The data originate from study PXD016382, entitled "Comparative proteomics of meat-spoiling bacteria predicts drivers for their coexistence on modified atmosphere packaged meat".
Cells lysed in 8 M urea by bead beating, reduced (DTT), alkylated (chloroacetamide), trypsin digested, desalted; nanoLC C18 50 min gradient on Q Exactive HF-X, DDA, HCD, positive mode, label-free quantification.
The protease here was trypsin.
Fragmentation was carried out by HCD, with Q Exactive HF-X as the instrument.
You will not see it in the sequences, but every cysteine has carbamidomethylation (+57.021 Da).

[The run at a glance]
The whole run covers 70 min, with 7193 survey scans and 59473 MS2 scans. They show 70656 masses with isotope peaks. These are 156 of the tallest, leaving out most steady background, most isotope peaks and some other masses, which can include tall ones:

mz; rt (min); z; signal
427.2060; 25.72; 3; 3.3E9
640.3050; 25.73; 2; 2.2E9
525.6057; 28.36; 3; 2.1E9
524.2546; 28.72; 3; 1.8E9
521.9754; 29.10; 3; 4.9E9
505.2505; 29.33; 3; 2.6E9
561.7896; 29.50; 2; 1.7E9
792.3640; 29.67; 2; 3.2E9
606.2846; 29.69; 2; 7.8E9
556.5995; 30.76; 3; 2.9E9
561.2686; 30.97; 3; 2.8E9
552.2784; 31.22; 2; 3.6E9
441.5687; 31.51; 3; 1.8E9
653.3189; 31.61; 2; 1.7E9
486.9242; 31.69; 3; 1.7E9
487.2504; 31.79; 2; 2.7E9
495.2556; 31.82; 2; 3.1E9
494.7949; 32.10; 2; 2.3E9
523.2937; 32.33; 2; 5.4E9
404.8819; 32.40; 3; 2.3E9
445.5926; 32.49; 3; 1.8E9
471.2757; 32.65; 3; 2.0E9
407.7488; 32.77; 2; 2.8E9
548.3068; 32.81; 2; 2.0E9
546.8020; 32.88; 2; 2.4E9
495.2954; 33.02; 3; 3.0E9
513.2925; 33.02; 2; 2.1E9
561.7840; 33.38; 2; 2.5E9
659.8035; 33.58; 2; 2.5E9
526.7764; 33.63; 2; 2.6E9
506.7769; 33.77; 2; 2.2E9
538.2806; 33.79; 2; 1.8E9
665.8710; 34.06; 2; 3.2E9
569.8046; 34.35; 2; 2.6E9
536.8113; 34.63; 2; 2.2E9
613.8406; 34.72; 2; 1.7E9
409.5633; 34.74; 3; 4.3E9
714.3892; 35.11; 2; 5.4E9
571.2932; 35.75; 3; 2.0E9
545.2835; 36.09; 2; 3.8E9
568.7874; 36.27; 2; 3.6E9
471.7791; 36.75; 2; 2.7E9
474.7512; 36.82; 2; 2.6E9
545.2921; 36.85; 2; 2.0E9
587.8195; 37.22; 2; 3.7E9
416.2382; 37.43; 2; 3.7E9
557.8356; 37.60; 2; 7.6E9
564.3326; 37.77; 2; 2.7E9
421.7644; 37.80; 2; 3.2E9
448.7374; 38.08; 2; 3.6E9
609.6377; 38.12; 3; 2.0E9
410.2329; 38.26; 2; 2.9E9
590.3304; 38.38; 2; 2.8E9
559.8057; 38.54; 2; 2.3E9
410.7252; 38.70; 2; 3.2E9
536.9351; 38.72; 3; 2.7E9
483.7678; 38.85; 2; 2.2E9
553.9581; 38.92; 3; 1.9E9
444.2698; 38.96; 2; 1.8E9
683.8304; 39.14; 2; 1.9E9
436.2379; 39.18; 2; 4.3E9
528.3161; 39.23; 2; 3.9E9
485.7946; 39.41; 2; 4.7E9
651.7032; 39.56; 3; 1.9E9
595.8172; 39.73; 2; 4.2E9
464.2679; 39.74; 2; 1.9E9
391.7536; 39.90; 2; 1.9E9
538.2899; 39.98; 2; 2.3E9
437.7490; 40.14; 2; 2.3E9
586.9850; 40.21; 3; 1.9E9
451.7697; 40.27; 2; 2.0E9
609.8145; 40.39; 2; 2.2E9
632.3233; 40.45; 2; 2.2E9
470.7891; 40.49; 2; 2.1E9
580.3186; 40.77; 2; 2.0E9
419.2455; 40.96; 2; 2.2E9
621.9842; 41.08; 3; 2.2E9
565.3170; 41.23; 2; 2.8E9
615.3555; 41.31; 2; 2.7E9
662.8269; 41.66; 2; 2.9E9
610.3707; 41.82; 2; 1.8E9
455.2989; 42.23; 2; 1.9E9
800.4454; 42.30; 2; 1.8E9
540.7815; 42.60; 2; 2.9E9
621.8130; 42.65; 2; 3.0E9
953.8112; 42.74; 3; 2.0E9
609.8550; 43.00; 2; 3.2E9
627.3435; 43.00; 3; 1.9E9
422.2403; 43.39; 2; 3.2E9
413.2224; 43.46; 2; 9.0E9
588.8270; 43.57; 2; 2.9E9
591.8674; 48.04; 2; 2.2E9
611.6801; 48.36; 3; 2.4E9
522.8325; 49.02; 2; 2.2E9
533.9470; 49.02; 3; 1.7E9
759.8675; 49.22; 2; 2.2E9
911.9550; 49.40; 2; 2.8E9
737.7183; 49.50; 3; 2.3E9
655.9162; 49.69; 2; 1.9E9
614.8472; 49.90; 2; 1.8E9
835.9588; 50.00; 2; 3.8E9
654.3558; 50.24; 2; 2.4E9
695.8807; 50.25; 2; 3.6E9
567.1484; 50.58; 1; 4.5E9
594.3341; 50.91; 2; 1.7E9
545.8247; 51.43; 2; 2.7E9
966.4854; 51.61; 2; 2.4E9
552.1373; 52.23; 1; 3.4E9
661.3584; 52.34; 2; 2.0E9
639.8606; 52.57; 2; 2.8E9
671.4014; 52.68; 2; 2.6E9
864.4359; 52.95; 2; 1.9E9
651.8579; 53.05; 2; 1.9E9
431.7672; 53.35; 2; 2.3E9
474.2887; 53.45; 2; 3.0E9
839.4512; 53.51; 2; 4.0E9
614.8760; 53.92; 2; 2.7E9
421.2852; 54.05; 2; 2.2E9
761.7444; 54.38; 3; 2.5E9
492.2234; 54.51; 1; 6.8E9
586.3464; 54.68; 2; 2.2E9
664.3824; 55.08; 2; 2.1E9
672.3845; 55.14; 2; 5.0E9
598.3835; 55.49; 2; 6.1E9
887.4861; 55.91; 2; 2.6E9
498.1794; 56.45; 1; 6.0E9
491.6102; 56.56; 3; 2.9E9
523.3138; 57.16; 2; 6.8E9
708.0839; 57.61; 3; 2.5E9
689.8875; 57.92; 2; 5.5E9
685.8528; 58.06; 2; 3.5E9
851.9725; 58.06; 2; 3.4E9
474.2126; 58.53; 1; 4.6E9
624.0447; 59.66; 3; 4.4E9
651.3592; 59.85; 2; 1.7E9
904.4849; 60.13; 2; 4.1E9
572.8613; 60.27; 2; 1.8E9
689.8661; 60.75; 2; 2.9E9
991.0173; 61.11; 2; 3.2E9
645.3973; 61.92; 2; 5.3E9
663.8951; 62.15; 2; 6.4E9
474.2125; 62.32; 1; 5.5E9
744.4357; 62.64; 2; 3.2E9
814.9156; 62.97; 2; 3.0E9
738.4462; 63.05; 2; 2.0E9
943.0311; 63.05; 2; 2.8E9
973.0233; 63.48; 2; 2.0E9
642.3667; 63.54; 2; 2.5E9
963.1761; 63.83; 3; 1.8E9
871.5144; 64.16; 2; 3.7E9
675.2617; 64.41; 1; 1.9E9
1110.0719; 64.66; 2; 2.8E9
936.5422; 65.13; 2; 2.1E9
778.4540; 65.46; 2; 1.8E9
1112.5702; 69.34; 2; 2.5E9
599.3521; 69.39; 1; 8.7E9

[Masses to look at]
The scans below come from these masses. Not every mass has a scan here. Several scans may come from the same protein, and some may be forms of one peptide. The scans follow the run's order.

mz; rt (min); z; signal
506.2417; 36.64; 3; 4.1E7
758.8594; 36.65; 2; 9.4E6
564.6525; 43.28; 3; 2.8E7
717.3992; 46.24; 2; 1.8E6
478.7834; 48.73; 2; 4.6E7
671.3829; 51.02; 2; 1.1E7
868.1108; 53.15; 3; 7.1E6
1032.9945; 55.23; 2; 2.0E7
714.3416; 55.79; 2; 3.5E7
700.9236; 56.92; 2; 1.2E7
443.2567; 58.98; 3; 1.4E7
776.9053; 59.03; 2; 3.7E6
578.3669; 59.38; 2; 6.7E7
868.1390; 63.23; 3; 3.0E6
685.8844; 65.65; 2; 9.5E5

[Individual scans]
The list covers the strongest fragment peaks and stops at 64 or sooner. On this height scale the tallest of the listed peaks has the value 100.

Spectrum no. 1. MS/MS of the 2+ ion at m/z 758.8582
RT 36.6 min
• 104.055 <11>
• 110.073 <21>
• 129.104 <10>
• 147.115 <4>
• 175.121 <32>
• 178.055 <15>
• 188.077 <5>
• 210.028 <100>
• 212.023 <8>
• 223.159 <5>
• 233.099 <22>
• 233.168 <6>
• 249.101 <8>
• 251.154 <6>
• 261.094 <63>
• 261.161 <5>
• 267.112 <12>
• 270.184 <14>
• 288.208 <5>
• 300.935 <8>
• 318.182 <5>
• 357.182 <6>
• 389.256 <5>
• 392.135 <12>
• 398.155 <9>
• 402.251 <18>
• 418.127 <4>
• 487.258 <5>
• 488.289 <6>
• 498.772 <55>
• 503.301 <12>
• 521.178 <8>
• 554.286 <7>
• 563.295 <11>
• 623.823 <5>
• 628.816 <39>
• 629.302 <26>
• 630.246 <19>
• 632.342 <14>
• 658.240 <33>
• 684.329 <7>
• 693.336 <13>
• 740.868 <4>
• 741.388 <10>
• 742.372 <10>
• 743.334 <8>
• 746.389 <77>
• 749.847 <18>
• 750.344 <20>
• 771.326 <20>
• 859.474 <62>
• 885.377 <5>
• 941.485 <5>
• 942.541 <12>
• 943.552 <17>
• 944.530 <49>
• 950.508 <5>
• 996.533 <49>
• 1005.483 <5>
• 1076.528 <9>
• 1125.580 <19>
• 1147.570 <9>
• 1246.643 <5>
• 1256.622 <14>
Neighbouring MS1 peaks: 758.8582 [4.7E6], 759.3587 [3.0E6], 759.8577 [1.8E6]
What each peak is: {"y6+": 746.39, "b2+": 261.09, "y7+": 859.47, "y8++": 498.77, "y8+": 996.53, "y10++": 628.82, "b5+": 658.24, "y1+": 175.12, "a2+": 233.10, "immonium H": 110.07, "precursor-NH3++": 750.34, "b6+": 771.33, "a5+": 630.25, "y9+": 1125.58, "precursor-H2O++": 749.85, "y10+": 1256.62, "y5+": 632.34, "y11++": 693.34, "y4+": 503.30, "internal EH": 267.11, "b3+": 392.14, "immonium M": 104.06, "y9++": 563.30, "internal MEH": 398.16, "internal EH-H2O": 249.10, "a6+": 743.33, "b4+": 521.18, "y11-H2O++": 684.33, "y9-H2O++": 554.29, "internal INE": 357.18, "internal HI": 251.15, "internal HI-CO": 223.16, "b7+": 885.38, "y2+": 288.21, "y3+": 389.26}
Peptide matches:
1) MEMEHINENTIR, 99%

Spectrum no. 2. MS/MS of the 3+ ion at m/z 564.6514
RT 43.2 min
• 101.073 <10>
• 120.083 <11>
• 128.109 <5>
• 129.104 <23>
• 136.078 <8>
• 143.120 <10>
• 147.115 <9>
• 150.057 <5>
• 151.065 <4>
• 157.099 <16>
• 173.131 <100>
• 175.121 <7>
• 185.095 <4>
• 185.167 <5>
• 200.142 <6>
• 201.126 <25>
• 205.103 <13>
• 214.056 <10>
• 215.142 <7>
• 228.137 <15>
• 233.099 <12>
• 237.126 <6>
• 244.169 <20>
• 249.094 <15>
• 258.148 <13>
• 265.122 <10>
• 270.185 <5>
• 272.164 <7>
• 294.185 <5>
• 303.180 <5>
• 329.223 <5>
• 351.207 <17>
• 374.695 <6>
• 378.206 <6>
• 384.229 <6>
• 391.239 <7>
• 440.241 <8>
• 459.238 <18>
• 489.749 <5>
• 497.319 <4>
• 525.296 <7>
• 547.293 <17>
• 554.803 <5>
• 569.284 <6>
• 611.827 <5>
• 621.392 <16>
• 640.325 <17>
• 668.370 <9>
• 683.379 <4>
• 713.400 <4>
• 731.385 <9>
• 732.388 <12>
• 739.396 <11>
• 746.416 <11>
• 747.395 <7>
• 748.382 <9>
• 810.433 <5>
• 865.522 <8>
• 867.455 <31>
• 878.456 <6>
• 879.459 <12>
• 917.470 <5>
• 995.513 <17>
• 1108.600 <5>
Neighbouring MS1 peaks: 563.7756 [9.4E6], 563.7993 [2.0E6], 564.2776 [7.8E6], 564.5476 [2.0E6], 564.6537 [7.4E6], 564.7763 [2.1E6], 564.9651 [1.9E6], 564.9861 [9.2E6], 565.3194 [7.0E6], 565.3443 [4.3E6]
What each peak is: {"a2+": 173.13, "y8+": 867.46, "b2+": 201.13, "internal VG-CO": 129.10, "y9+": 995.51, "y5+": 640.33, "internal VG": 157.10, "internal LN": 228.14, "b3+": 258.15, "y14++": 746.42, "y6+": 739.40, "immonium Q": 101.07, "y12++": 668.37, "y3+": 440.24, "y1+": 175.12, "internal LN-CO": 200.14, "y4+": 569.28, "internal GVLN": 384.23, "y10++": 554.80, "y9-NH3++": 489.75, "internal GVL": 270.19, "y2+": 303.18, "y7+": 810.43, "y10+": 1108.60, "y11++": 611.83}
Peptide matches:
1) TVGVLNLQGAVAEHQR, 99%

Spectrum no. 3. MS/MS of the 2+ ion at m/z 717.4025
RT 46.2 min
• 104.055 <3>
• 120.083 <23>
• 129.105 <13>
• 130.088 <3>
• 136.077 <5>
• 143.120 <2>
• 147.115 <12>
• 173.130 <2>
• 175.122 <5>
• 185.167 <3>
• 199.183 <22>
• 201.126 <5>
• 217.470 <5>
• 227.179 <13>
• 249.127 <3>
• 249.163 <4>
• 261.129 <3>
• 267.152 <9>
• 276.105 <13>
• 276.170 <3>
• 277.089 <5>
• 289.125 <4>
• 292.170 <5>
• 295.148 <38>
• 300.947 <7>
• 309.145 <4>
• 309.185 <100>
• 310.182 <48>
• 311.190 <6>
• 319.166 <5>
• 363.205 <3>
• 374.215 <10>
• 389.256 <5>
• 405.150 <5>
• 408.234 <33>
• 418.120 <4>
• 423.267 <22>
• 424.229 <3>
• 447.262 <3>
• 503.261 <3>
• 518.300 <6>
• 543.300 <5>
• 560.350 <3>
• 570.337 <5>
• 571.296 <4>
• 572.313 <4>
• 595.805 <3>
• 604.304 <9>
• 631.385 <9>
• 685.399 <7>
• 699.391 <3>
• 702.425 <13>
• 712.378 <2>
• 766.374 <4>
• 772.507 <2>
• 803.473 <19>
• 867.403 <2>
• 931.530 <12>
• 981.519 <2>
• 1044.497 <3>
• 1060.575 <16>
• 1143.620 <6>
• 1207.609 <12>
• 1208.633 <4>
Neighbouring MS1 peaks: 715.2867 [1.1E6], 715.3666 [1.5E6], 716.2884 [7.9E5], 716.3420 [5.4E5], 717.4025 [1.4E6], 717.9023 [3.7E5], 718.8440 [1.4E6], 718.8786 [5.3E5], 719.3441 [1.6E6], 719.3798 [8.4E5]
What each peak is: {"a2+": 199.18, "y7+": 803.47, "y9+": 1060.58, "b2+": 227.18, "y6+": 702.43, "y8+": 931.53, "y10+": 1207.61, "b3+": 374.22, "y10++": 604.30, "y5+": 631.39, "y6-NH3+": 685.40, "y4+": 518.30, "y10-CH4SO+": 1143.62, "y3+": 389.26, "internal M[Oxidation]EQ": 405.15, "y1+": 175.12, "y10-CH4SO++": 572.31, "y2+": 276.17, "y10-NH3++": 595.81, "b4+": 503.26, "immonium M": 104.06}
Peptide matches:
1) LIM[Oxidation]EQTALELTR, 90%

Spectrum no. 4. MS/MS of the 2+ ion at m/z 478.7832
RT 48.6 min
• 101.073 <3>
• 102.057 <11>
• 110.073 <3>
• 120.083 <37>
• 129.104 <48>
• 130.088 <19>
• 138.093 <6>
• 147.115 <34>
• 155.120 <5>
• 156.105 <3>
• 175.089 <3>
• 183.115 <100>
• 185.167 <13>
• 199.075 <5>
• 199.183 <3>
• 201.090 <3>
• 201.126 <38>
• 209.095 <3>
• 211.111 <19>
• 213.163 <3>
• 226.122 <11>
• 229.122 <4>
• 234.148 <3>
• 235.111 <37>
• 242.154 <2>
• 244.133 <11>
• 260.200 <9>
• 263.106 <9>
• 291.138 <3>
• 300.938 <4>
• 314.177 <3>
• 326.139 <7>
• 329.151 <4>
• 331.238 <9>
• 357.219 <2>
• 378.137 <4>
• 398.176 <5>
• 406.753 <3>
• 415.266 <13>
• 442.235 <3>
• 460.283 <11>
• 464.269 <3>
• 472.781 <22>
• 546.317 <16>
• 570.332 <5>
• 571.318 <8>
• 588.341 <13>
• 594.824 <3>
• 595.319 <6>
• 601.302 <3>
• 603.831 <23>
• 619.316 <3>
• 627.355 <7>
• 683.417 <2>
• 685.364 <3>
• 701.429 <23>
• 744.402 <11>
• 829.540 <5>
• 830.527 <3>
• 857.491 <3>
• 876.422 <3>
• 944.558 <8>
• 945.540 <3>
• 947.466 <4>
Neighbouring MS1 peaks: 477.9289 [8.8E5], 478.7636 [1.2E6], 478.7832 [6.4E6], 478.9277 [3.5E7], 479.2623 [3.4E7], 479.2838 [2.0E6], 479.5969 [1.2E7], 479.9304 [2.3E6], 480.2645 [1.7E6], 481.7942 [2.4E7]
What each peak is: {"y1-H2O+": 129.10, "immonium F": 120.08, "y1+": 147.12, "y1-NH3+": 130.09, "a2+": 185.17, "y6+": 744.40, "b2+": 213.16, "y2+": 234.15, "y7+": 857.49}
Peptide matches:
1) VLSYFLSK, 95%
Likely also present: EVDFDKLQEAIK (3+, m/z 478.93): b2+ 229.12, y2+ 260.20, y3+ 331.24, y4+ 460.28, y5+ 588.34, y6+ 701.43, y8+ 944.56

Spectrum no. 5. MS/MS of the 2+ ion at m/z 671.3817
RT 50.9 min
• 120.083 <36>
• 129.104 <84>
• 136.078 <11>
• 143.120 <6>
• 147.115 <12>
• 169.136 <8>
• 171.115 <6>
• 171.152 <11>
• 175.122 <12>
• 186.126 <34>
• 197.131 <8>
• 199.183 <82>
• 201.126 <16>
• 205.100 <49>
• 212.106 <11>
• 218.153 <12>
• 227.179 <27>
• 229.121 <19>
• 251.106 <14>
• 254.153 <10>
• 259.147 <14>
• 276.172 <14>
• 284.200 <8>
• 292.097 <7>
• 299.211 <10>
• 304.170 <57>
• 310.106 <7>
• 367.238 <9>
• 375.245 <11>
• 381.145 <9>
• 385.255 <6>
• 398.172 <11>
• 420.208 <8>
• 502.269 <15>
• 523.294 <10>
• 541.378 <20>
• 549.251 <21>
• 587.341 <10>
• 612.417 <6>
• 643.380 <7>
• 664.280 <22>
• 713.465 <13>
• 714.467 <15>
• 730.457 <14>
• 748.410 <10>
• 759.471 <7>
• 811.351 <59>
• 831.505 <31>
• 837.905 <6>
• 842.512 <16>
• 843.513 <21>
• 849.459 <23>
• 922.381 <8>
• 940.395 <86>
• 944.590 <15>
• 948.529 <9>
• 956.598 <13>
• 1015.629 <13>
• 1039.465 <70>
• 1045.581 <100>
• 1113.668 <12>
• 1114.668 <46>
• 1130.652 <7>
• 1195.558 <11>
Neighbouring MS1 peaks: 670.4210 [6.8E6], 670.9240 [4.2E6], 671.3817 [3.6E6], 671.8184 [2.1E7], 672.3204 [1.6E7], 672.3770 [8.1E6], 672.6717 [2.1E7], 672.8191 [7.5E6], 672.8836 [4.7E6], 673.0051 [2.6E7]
What each peak is: {"y7+": 831.51, "y8+": 944.59, "y6+": 730.46, "y9+": 1015.63, "y1+": 175.12, "b2+": 212.11, "b4+": 398.17, "b4-NH3+": 381.15, "y10+": 1130.65, "b3-NH3+": 310.11}
Peptide matches:
1) NPDALTTEIVLR, 90%
Likely also present: IIGTLETAPIIAK (2+, m/z 670.42): y1+ 147.12, y2+ 218.15, b2+ 227.18, b3+ 284.20, y5+ 541.38, y6+ 612.42, y7+ 713.47, y8+ 842.51, y11+ 1113.67

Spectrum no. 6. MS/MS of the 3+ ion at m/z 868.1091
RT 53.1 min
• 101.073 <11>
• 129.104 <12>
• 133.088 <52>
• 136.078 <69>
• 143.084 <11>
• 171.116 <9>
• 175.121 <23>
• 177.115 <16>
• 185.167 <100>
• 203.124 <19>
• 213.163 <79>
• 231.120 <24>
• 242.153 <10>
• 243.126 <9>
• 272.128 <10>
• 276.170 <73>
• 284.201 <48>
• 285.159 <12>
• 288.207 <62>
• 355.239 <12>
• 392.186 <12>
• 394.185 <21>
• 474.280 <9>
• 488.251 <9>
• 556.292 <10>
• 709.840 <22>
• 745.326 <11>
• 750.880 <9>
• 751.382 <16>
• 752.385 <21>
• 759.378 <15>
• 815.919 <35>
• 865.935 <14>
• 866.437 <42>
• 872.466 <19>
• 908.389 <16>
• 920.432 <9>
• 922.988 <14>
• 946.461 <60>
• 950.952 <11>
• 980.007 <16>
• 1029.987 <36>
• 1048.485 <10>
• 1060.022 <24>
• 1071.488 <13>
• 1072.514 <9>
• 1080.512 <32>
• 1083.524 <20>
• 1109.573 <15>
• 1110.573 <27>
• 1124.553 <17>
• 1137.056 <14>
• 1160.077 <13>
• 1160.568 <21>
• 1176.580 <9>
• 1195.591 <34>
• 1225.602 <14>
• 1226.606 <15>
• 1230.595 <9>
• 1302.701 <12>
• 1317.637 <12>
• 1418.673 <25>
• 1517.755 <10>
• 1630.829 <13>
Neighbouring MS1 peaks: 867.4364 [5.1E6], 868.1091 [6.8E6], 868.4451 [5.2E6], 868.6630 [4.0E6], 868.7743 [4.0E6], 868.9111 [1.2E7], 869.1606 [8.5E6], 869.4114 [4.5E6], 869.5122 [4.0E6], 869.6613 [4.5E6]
What each peak is: {"a2+": 185.17, "b2+": 213.16, "y2+": 276.17, "y8+": 946.46, "b3+": 284.20, "y14++": 815.92, "y21++": 1195.59, "y12+": 1418.67, "y18++": 1060.02, "y1+": 175.12, "y12++": 709.84, "y20++ 13C": 1160.57, "y9+": 1083.52, "y15++": 872.47, "y19++": 1124.55, "y17++": 980.01, "y13++": 759.38, "y16++": 922.99, "y14+": 1630.83, "y20++": 1160.08, "b4+": 355.24, "y11+": 1317.64, "internal AA": 143.08, "internal VAA": 242.15, "internal AAE": 272.13, "y13+": 1517.76, "internal VA": 171.12, "y10+": 1230.60}
Peptide matches:
1) IVAAECNTILVTSFHPELSEDTR, 99%

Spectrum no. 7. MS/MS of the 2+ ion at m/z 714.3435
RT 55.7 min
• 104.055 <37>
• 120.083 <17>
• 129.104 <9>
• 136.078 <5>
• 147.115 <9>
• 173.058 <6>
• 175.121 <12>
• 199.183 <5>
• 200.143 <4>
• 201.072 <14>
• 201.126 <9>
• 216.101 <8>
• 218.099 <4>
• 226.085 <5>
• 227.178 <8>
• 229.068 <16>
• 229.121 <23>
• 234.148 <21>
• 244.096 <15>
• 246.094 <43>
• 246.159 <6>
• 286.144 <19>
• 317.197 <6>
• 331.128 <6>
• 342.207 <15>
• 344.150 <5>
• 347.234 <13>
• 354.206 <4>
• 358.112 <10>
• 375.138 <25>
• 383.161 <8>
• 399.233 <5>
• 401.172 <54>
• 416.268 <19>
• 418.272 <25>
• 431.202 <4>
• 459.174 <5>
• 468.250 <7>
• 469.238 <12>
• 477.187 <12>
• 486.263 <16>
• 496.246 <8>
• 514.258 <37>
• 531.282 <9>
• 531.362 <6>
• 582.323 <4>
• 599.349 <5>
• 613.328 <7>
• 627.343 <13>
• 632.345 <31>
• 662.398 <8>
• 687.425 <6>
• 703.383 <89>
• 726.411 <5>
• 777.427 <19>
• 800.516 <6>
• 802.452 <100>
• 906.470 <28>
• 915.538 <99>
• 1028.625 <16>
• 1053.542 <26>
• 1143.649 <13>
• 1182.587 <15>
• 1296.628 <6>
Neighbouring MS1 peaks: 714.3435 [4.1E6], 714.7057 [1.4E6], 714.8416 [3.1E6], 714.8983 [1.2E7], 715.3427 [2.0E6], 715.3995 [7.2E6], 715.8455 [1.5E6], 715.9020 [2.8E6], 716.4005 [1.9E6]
What each peak is: {"b2+": 246.09, "immonium M": 104.06, "y8+": 906.47, "y9+": 1053.54, "y4+": 418.27, "b3+": 375.14, "y2+": 234.15, "y7+": 777.43, "immonium F": 120.08, "b2-NH3+": 229.07, "y10+": 1182.59, "y3+": 347.23, "b3-NH3+": 358.11, "y1+": 147.12, "y1-H2O+": 129.10, "y6+": 662.40, "y11+": 1296.63, "y5+": 531.36, "a2+": 218.10, "internal DMIA": 431.20}
Peptide matches:
1) MNEFEDMIALSK, 99%
Likely also present: GDLDILVATDVAAR (2+, m/z 714.90): b2+ 173.06, y1+ 175.12, y2+ 246.16, b3+ 286.14, y3+ 317.20, b4+ 401.17, y4+ 416.27, b5+ 514.26, b6+ 627.34, y6+ 632.35, y7+ 703.38, b7+ 726.41, y8+ 802.45, y9+ 915.54, y10+ 1028.63, y11+ 1143.65

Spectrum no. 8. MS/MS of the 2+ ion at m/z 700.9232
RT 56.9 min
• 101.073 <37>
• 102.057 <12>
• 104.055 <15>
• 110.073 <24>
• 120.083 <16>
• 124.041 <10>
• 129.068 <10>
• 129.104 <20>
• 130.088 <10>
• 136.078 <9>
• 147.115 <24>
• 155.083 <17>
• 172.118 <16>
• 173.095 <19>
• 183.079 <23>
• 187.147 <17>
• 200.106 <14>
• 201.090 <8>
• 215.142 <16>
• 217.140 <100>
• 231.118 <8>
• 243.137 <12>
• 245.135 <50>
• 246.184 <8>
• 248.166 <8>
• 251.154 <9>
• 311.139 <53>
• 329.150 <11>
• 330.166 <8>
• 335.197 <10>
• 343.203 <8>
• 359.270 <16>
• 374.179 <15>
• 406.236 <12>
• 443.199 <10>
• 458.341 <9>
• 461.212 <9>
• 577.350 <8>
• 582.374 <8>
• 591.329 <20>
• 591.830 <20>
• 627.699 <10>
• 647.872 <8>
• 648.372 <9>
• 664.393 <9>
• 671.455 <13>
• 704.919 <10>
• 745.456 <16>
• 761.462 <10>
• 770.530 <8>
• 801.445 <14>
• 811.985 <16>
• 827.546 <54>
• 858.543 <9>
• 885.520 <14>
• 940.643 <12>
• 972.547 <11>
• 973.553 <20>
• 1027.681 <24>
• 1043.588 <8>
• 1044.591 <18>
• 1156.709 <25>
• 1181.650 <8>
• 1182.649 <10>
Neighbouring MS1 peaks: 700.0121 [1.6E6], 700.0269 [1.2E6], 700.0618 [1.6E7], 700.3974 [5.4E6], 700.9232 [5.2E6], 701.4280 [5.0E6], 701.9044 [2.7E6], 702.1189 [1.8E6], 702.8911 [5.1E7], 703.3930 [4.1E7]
What each peak is: {"a2+": 217.14, "y8+": 827.55, "b2+": 245.14, "y11+": 1156.71, "y1+": 147.12, "y1-H2O+": 129.10, "y3+": 359.27, "immonium M": 104.06, "b3+": 374.18, "y6+": 671.46, "immonium E": 102.06, "b4-H2O+": 443.20, "y1-NH3+": 130.09, "y4+": 458.34, "b4+": 461.21, "y2+": 246.18, "y7+": 770.53}
Peptide matches:
1) MLESLGVNVVLVK, 99%

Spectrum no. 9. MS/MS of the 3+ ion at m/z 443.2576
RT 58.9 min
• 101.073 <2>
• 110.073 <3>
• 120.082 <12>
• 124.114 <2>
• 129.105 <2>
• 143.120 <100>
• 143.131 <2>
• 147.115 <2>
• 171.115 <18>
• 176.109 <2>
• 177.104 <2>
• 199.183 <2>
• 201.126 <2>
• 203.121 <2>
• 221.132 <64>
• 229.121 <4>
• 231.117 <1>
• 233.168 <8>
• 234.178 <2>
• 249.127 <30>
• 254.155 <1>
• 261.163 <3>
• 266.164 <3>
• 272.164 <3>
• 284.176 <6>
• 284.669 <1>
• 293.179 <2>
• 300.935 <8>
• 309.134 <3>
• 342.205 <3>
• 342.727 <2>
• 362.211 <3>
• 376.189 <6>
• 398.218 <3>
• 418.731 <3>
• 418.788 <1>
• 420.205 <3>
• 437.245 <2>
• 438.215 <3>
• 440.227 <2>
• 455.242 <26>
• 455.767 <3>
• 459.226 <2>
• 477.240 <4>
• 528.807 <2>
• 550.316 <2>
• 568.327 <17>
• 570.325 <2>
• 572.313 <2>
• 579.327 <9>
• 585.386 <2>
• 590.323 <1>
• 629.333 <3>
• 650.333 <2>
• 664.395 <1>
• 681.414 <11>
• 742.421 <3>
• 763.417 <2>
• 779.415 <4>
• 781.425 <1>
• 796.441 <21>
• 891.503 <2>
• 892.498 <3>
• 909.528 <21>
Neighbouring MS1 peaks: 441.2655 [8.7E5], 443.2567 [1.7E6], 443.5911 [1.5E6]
What each peak is: {"a2+": 143.12, "internal TF-CO": 221.13, "internal TF": 249.13, "y4+": 455.24, "y8+": 909.53, "y7+": 796.44, "b2+": 171.12, "y5+": 568.33, "immonium F": 120.08, "y6+": 681.41, "y10++": 579.33, "internal FL-CO": 233.17, "y2+": 284.18, "internal TFLD": 477.24, "internal LD": 229.12, "y7-NH3+": 779.42, "y4-NH3+": 438.22, "b7-H2O+": 742.42, "y8-NH3+": 892.50, "y2-H2O+": 266.16, "internal LDL": 342.21, "internal GNH": 309.13, "immonium H": 110.07, "b3+": 272.16, "internal ITF": 362.21, "internal FL": 261.16, "y3+": 398.22, "b6-H2O+": 629.33, "y1+": 147.12, "y9++": 528.81, "internal LD-CO": 201.13, "y10-H2O++": 570.33, "y1-H2O+": 129.11, "internal TF-H2O": 231.12, "b3-H2O+": 254.16, "y5++": 284.67}
Peptide matches:
1) GITFLDLLGNHK, 99%

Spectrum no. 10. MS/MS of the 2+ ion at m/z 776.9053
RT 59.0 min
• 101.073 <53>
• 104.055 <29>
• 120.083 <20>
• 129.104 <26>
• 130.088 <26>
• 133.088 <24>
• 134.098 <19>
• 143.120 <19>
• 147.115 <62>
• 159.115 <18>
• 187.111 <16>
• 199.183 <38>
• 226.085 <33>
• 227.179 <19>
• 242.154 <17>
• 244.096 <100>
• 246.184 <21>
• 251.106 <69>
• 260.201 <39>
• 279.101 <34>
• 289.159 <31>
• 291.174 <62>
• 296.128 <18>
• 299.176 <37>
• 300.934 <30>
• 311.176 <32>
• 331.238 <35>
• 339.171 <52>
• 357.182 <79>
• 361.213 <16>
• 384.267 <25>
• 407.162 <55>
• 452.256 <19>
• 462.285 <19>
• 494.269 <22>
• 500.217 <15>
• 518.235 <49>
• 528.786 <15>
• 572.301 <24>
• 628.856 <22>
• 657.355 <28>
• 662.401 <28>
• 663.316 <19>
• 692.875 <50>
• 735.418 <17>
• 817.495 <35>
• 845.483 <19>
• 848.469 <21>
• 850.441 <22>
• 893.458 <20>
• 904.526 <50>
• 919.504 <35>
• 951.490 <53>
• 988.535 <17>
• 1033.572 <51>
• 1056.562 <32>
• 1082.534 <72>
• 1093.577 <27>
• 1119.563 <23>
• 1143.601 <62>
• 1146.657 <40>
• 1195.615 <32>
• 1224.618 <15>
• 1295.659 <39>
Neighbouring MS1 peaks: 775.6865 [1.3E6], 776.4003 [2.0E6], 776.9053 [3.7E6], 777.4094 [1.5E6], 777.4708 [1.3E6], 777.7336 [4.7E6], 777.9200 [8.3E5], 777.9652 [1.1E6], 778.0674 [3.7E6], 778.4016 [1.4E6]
What each peak is: {"a2+": 251.11, "y1+": 147.12, "b3+": 407.16, "immonium Q": 101.07, "y9+": 1033.57, "y8+": 904.53, "y10+": 1146.66, "y7+": 817.50, "b2+": 279.10, "y1-H2O+": 129.10, "y1-NH3+": 130.09, "y4+": 494.27, "y11-H2O++": 628.86, "immonium F": 120.08}
Peptide matches:
1) DYQLESPLIEFAK, 90%
Likely also present: ENLLMTDFNLDVK (2+, m/z 776.39): b2+ 244.10, y2+ 246.18, b3+ 357.18, y3+ 361.21, y6+ 735.42, y7+ 850.44, y8+ 951.49, y9+ 1082.53, y10+ 1195.62

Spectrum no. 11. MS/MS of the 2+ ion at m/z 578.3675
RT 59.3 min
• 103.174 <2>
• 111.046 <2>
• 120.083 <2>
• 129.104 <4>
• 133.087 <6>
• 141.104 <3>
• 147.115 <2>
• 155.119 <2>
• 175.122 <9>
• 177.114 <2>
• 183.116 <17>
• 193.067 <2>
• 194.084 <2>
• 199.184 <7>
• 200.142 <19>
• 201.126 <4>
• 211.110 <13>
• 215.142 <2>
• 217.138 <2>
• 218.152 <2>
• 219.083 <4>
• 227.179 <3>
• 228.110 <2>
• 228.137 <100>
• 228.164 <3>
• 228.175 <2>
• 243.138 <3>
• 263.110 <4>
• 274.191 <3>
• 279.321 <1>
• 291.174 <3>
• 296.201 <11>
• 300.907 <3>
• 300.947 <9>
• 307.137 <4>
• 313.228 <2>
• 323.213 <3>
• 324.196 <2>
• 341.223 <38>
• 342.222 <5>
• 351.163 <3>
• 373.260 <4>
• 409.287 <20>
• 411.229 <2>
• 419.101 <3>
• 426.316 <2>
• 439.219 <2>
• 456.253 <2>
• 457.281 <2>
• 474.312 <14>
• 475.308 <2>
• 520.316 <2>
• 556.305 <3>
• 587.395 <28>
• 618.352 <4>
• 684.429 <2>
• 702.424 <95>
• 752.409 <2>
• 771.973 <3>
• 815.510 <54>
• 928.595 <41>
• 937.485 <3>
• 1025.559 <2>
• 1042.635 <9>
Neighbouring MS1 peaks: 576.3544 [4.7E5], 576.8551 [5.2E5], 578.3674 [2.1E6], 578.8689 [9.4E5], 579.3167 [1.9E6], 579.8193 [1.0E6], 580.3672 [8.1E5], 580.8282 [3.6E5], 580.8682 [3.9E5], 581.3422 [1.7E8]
What each peak is: {"b2+": 228.14, "y6+": 702.42, "y7+": 815.51, "y8+": 928.60, "b3+": 341.22, "y5+": 587.40, "a2+": 200.14, "internal TV-H2O": 183.12, "y4+": 474.31, "b2-NH3+": 211.11, "y1+": 175.12, "y9+": 1042.64, "internal LI-CO": 199.18, "internal TV": 201.13, "y3+": 373.26, "b3-H2O+": 323.21, "y2+": 274.19, "internal LI": 227.18, "internal LT": 215.14, "a3+": 313.23, "b3-NH3+": 324.20, "y4-NH3+": 457.28, "internal NLID": 456.25}
Peptide matches:
1) LNLIDLTVVR, 99%

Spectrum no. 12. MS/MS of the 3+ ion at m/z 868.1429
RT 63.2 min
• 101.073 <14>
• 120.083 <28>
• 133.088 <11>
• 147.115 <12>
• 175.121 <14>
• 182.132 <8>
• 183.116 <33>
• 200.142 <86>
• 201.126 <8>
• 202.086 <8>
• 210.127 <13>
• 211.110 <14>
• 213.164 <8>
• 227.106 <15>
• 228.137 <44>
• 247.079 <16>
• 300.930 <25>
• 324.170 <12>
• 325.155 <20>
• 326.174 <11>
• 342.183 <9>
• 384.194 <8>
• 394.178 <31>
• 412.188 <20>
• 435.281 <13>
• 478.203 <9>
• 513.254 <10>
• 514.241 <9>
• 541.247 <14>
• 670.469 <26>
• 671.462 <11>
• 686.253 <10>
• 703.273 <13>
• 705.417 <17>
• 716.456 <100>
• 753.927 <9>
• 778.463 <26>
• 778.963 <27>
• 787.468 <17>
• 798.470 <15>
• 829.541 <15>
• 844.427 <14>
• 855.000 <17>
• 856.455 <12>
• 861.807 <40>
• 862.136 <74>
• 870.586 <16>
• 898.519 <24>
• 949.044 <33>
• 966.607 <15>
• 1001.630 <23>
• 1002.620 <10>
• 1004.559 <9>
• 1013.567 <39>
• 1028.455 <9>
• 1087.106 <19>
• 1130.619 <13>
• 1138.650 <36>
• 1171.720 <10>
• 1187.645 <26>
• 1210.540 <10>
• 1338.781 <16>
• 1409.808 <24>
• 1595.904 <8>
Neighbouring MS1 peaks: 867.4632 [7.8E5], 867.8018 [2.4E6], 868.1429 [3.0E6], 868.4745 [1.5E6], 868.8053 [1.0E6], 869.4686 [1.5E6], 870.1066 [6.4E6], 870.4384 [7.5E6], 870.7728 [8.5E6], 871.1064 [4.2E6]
What each peak is: {"y6+": 716.46, "a2+": 200.14, "precursor-NH3+++": 862.14, "b2+": 228.14, "precursor-H2O+++": 861.81, "y19++": 1013.57, "y10+": 1138.65, "y18++": 949.04, "internal SL-H2O": 183.12, "immonium F": 120.08, "y22++": 1187.65, "y17++": 898.52, "y13+": 1409.81, "b4-NH3+": 412.19, "b3-NH3+": 325.16, "y20++": 1087.11, "y16++": 855.00, "y12+": 1338.78, "y7+": 829.54, "y8+": 966.61, "y1+": 175.12, "a1+": 101.07, "b2-NH3+": 211.11, "y21++": 1130.62, "b2-H2O+": 210.13, "y3+": 435.28, "b3-H2O+": 324.17, "y19-H2O++": 1004.56, "b3+": 342.18, "internal NSFE": 478.20, "internal NS": 202.09, "y15+": 1595.90, "internal SL": 201.13}
Peptide matches:
1) QVNSFETSLSVASIGDHIPAIFIR selected as M+1, 99%

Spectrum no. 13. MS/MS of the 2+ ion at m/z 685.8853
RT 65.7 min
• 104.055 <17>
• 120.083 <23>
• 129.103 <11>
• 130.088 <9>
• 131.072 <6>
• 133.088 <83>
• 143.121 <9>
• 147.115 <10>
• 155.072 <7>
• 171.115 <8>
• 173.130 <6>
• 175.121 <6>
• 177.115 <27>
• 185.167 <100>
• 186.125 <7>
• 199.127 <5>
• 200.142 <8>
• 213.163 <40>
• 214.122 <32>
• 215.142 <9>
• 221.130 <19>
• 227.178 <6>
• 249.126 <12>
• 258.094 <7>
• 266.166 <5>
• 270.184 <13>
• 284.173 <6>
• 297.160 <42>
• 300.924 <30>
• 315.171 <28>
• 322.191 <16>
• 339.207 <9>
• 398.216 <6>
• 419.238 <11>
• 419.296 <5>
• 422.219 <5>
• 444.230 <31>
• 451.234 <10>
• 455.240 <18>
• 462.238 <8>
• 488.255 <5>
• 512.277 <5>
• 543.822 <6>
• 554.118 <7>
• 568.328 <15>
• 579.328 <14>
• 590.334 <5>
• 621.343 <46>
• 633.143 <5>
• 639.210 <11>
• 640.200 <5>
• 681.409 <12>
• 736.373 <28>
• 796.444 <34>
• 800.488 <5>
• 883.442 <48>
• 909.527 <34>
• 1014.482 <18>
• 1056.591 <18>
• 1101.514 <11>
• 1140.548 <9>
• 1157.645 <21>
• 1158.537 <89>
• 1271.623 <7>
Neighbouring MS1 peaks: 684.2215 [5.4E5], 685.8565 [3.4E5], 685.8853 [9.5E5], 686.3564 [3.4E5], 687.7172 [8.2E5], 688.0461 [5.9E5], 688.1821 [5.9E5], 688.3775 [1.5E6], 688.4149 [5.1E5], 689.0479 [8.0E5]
Relative to scan 9, this peptide measures about 43.01 Da heavier. Recurring here: scan 9's y2+, y3+, y4+, y5+, y6+, y7+, y8+ and y10++. Shifted by that mass: that scan's b2+ to 214.12, b3+ to 315.17.
What each peak is: {"b3-H2O+": 297.16, "y8+": 909.53, "y7+": 796.44, "b2+": 214.12, "b4-H2O+": 444.23, "b3+": 315.17, "immonium F": 120.08, "y10+": 1157.65, "y9+": 1056.59, "y4+": 455.24, "y5+": 568.33, "y10++": 579.33, "y6+": 681.41, "y1-H2O+": 129.10, "y1+": 147.12, "y1-NH3+": 130.09, "b4+": 462.24, "a2+": 186.13, "y2+": 284.17, "y3+": 398.22, "internal LGNH": 422.22, "y2-H2O+": 266.17}
Peptide matches:
1) [Carbamyl]-GITFLDLLGNHK, 85%
2) other, 15%

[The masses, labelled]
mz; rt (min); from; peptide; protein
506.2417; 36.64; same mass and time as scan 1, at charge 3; MEMEHINENTIR; mecA
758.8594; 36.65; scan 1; MEMEHINENTIR; mecA
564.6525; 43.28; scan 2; TVGVLNLQGAVAEHQR; pdxT
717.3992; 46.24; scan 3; LIM[Oxidation]EQTALELTR; mecA
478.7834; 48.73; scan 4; VLSYFLSK; pdxT
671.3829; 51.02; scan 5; NPDALTTEIVLR; mecA
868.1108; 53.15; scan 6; IVAAECNTILVTSFHPELSEDTR; pdxT
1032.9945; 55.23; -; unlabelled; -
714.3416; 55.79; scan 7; MNEFEDMIALSK; mecA
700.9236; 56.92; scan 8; MLESLGVNVVLVK; pdxT
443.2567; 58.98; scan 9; GITFLDLLGNHK; mecA
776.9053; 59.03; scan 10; DYQLESPLIEFAK; pdxT
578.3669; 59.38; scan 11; LNLIDLTVVR; pdxT
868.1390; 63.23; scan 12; QVNSFETSLSVASIGDHIPAIFIR selected as M+1; pdxT
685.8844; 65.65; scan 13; [Carbamyl]-GITFLDLLGNHK; mecA

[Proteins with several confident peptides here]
- Scans 1, 3, 5, 7, 9 and 13: 5 peptides of Adapter protein MecA (mecA, A0A2R7ZZA9). These scans cover residues 1-12, 24-35, 123-146 and 207-218 of its 222 residues.
- Scans 2, 4, 6, 8, 10, 11 and 12: 7 peptides of Pyridoxal 5'-phosphate synthase subunit PdxT (pdxT, A0A5F0MVI6). These scans cover residues 3-31, 58-70, 98-107, 113-136 and 157-187 of its 187 residues.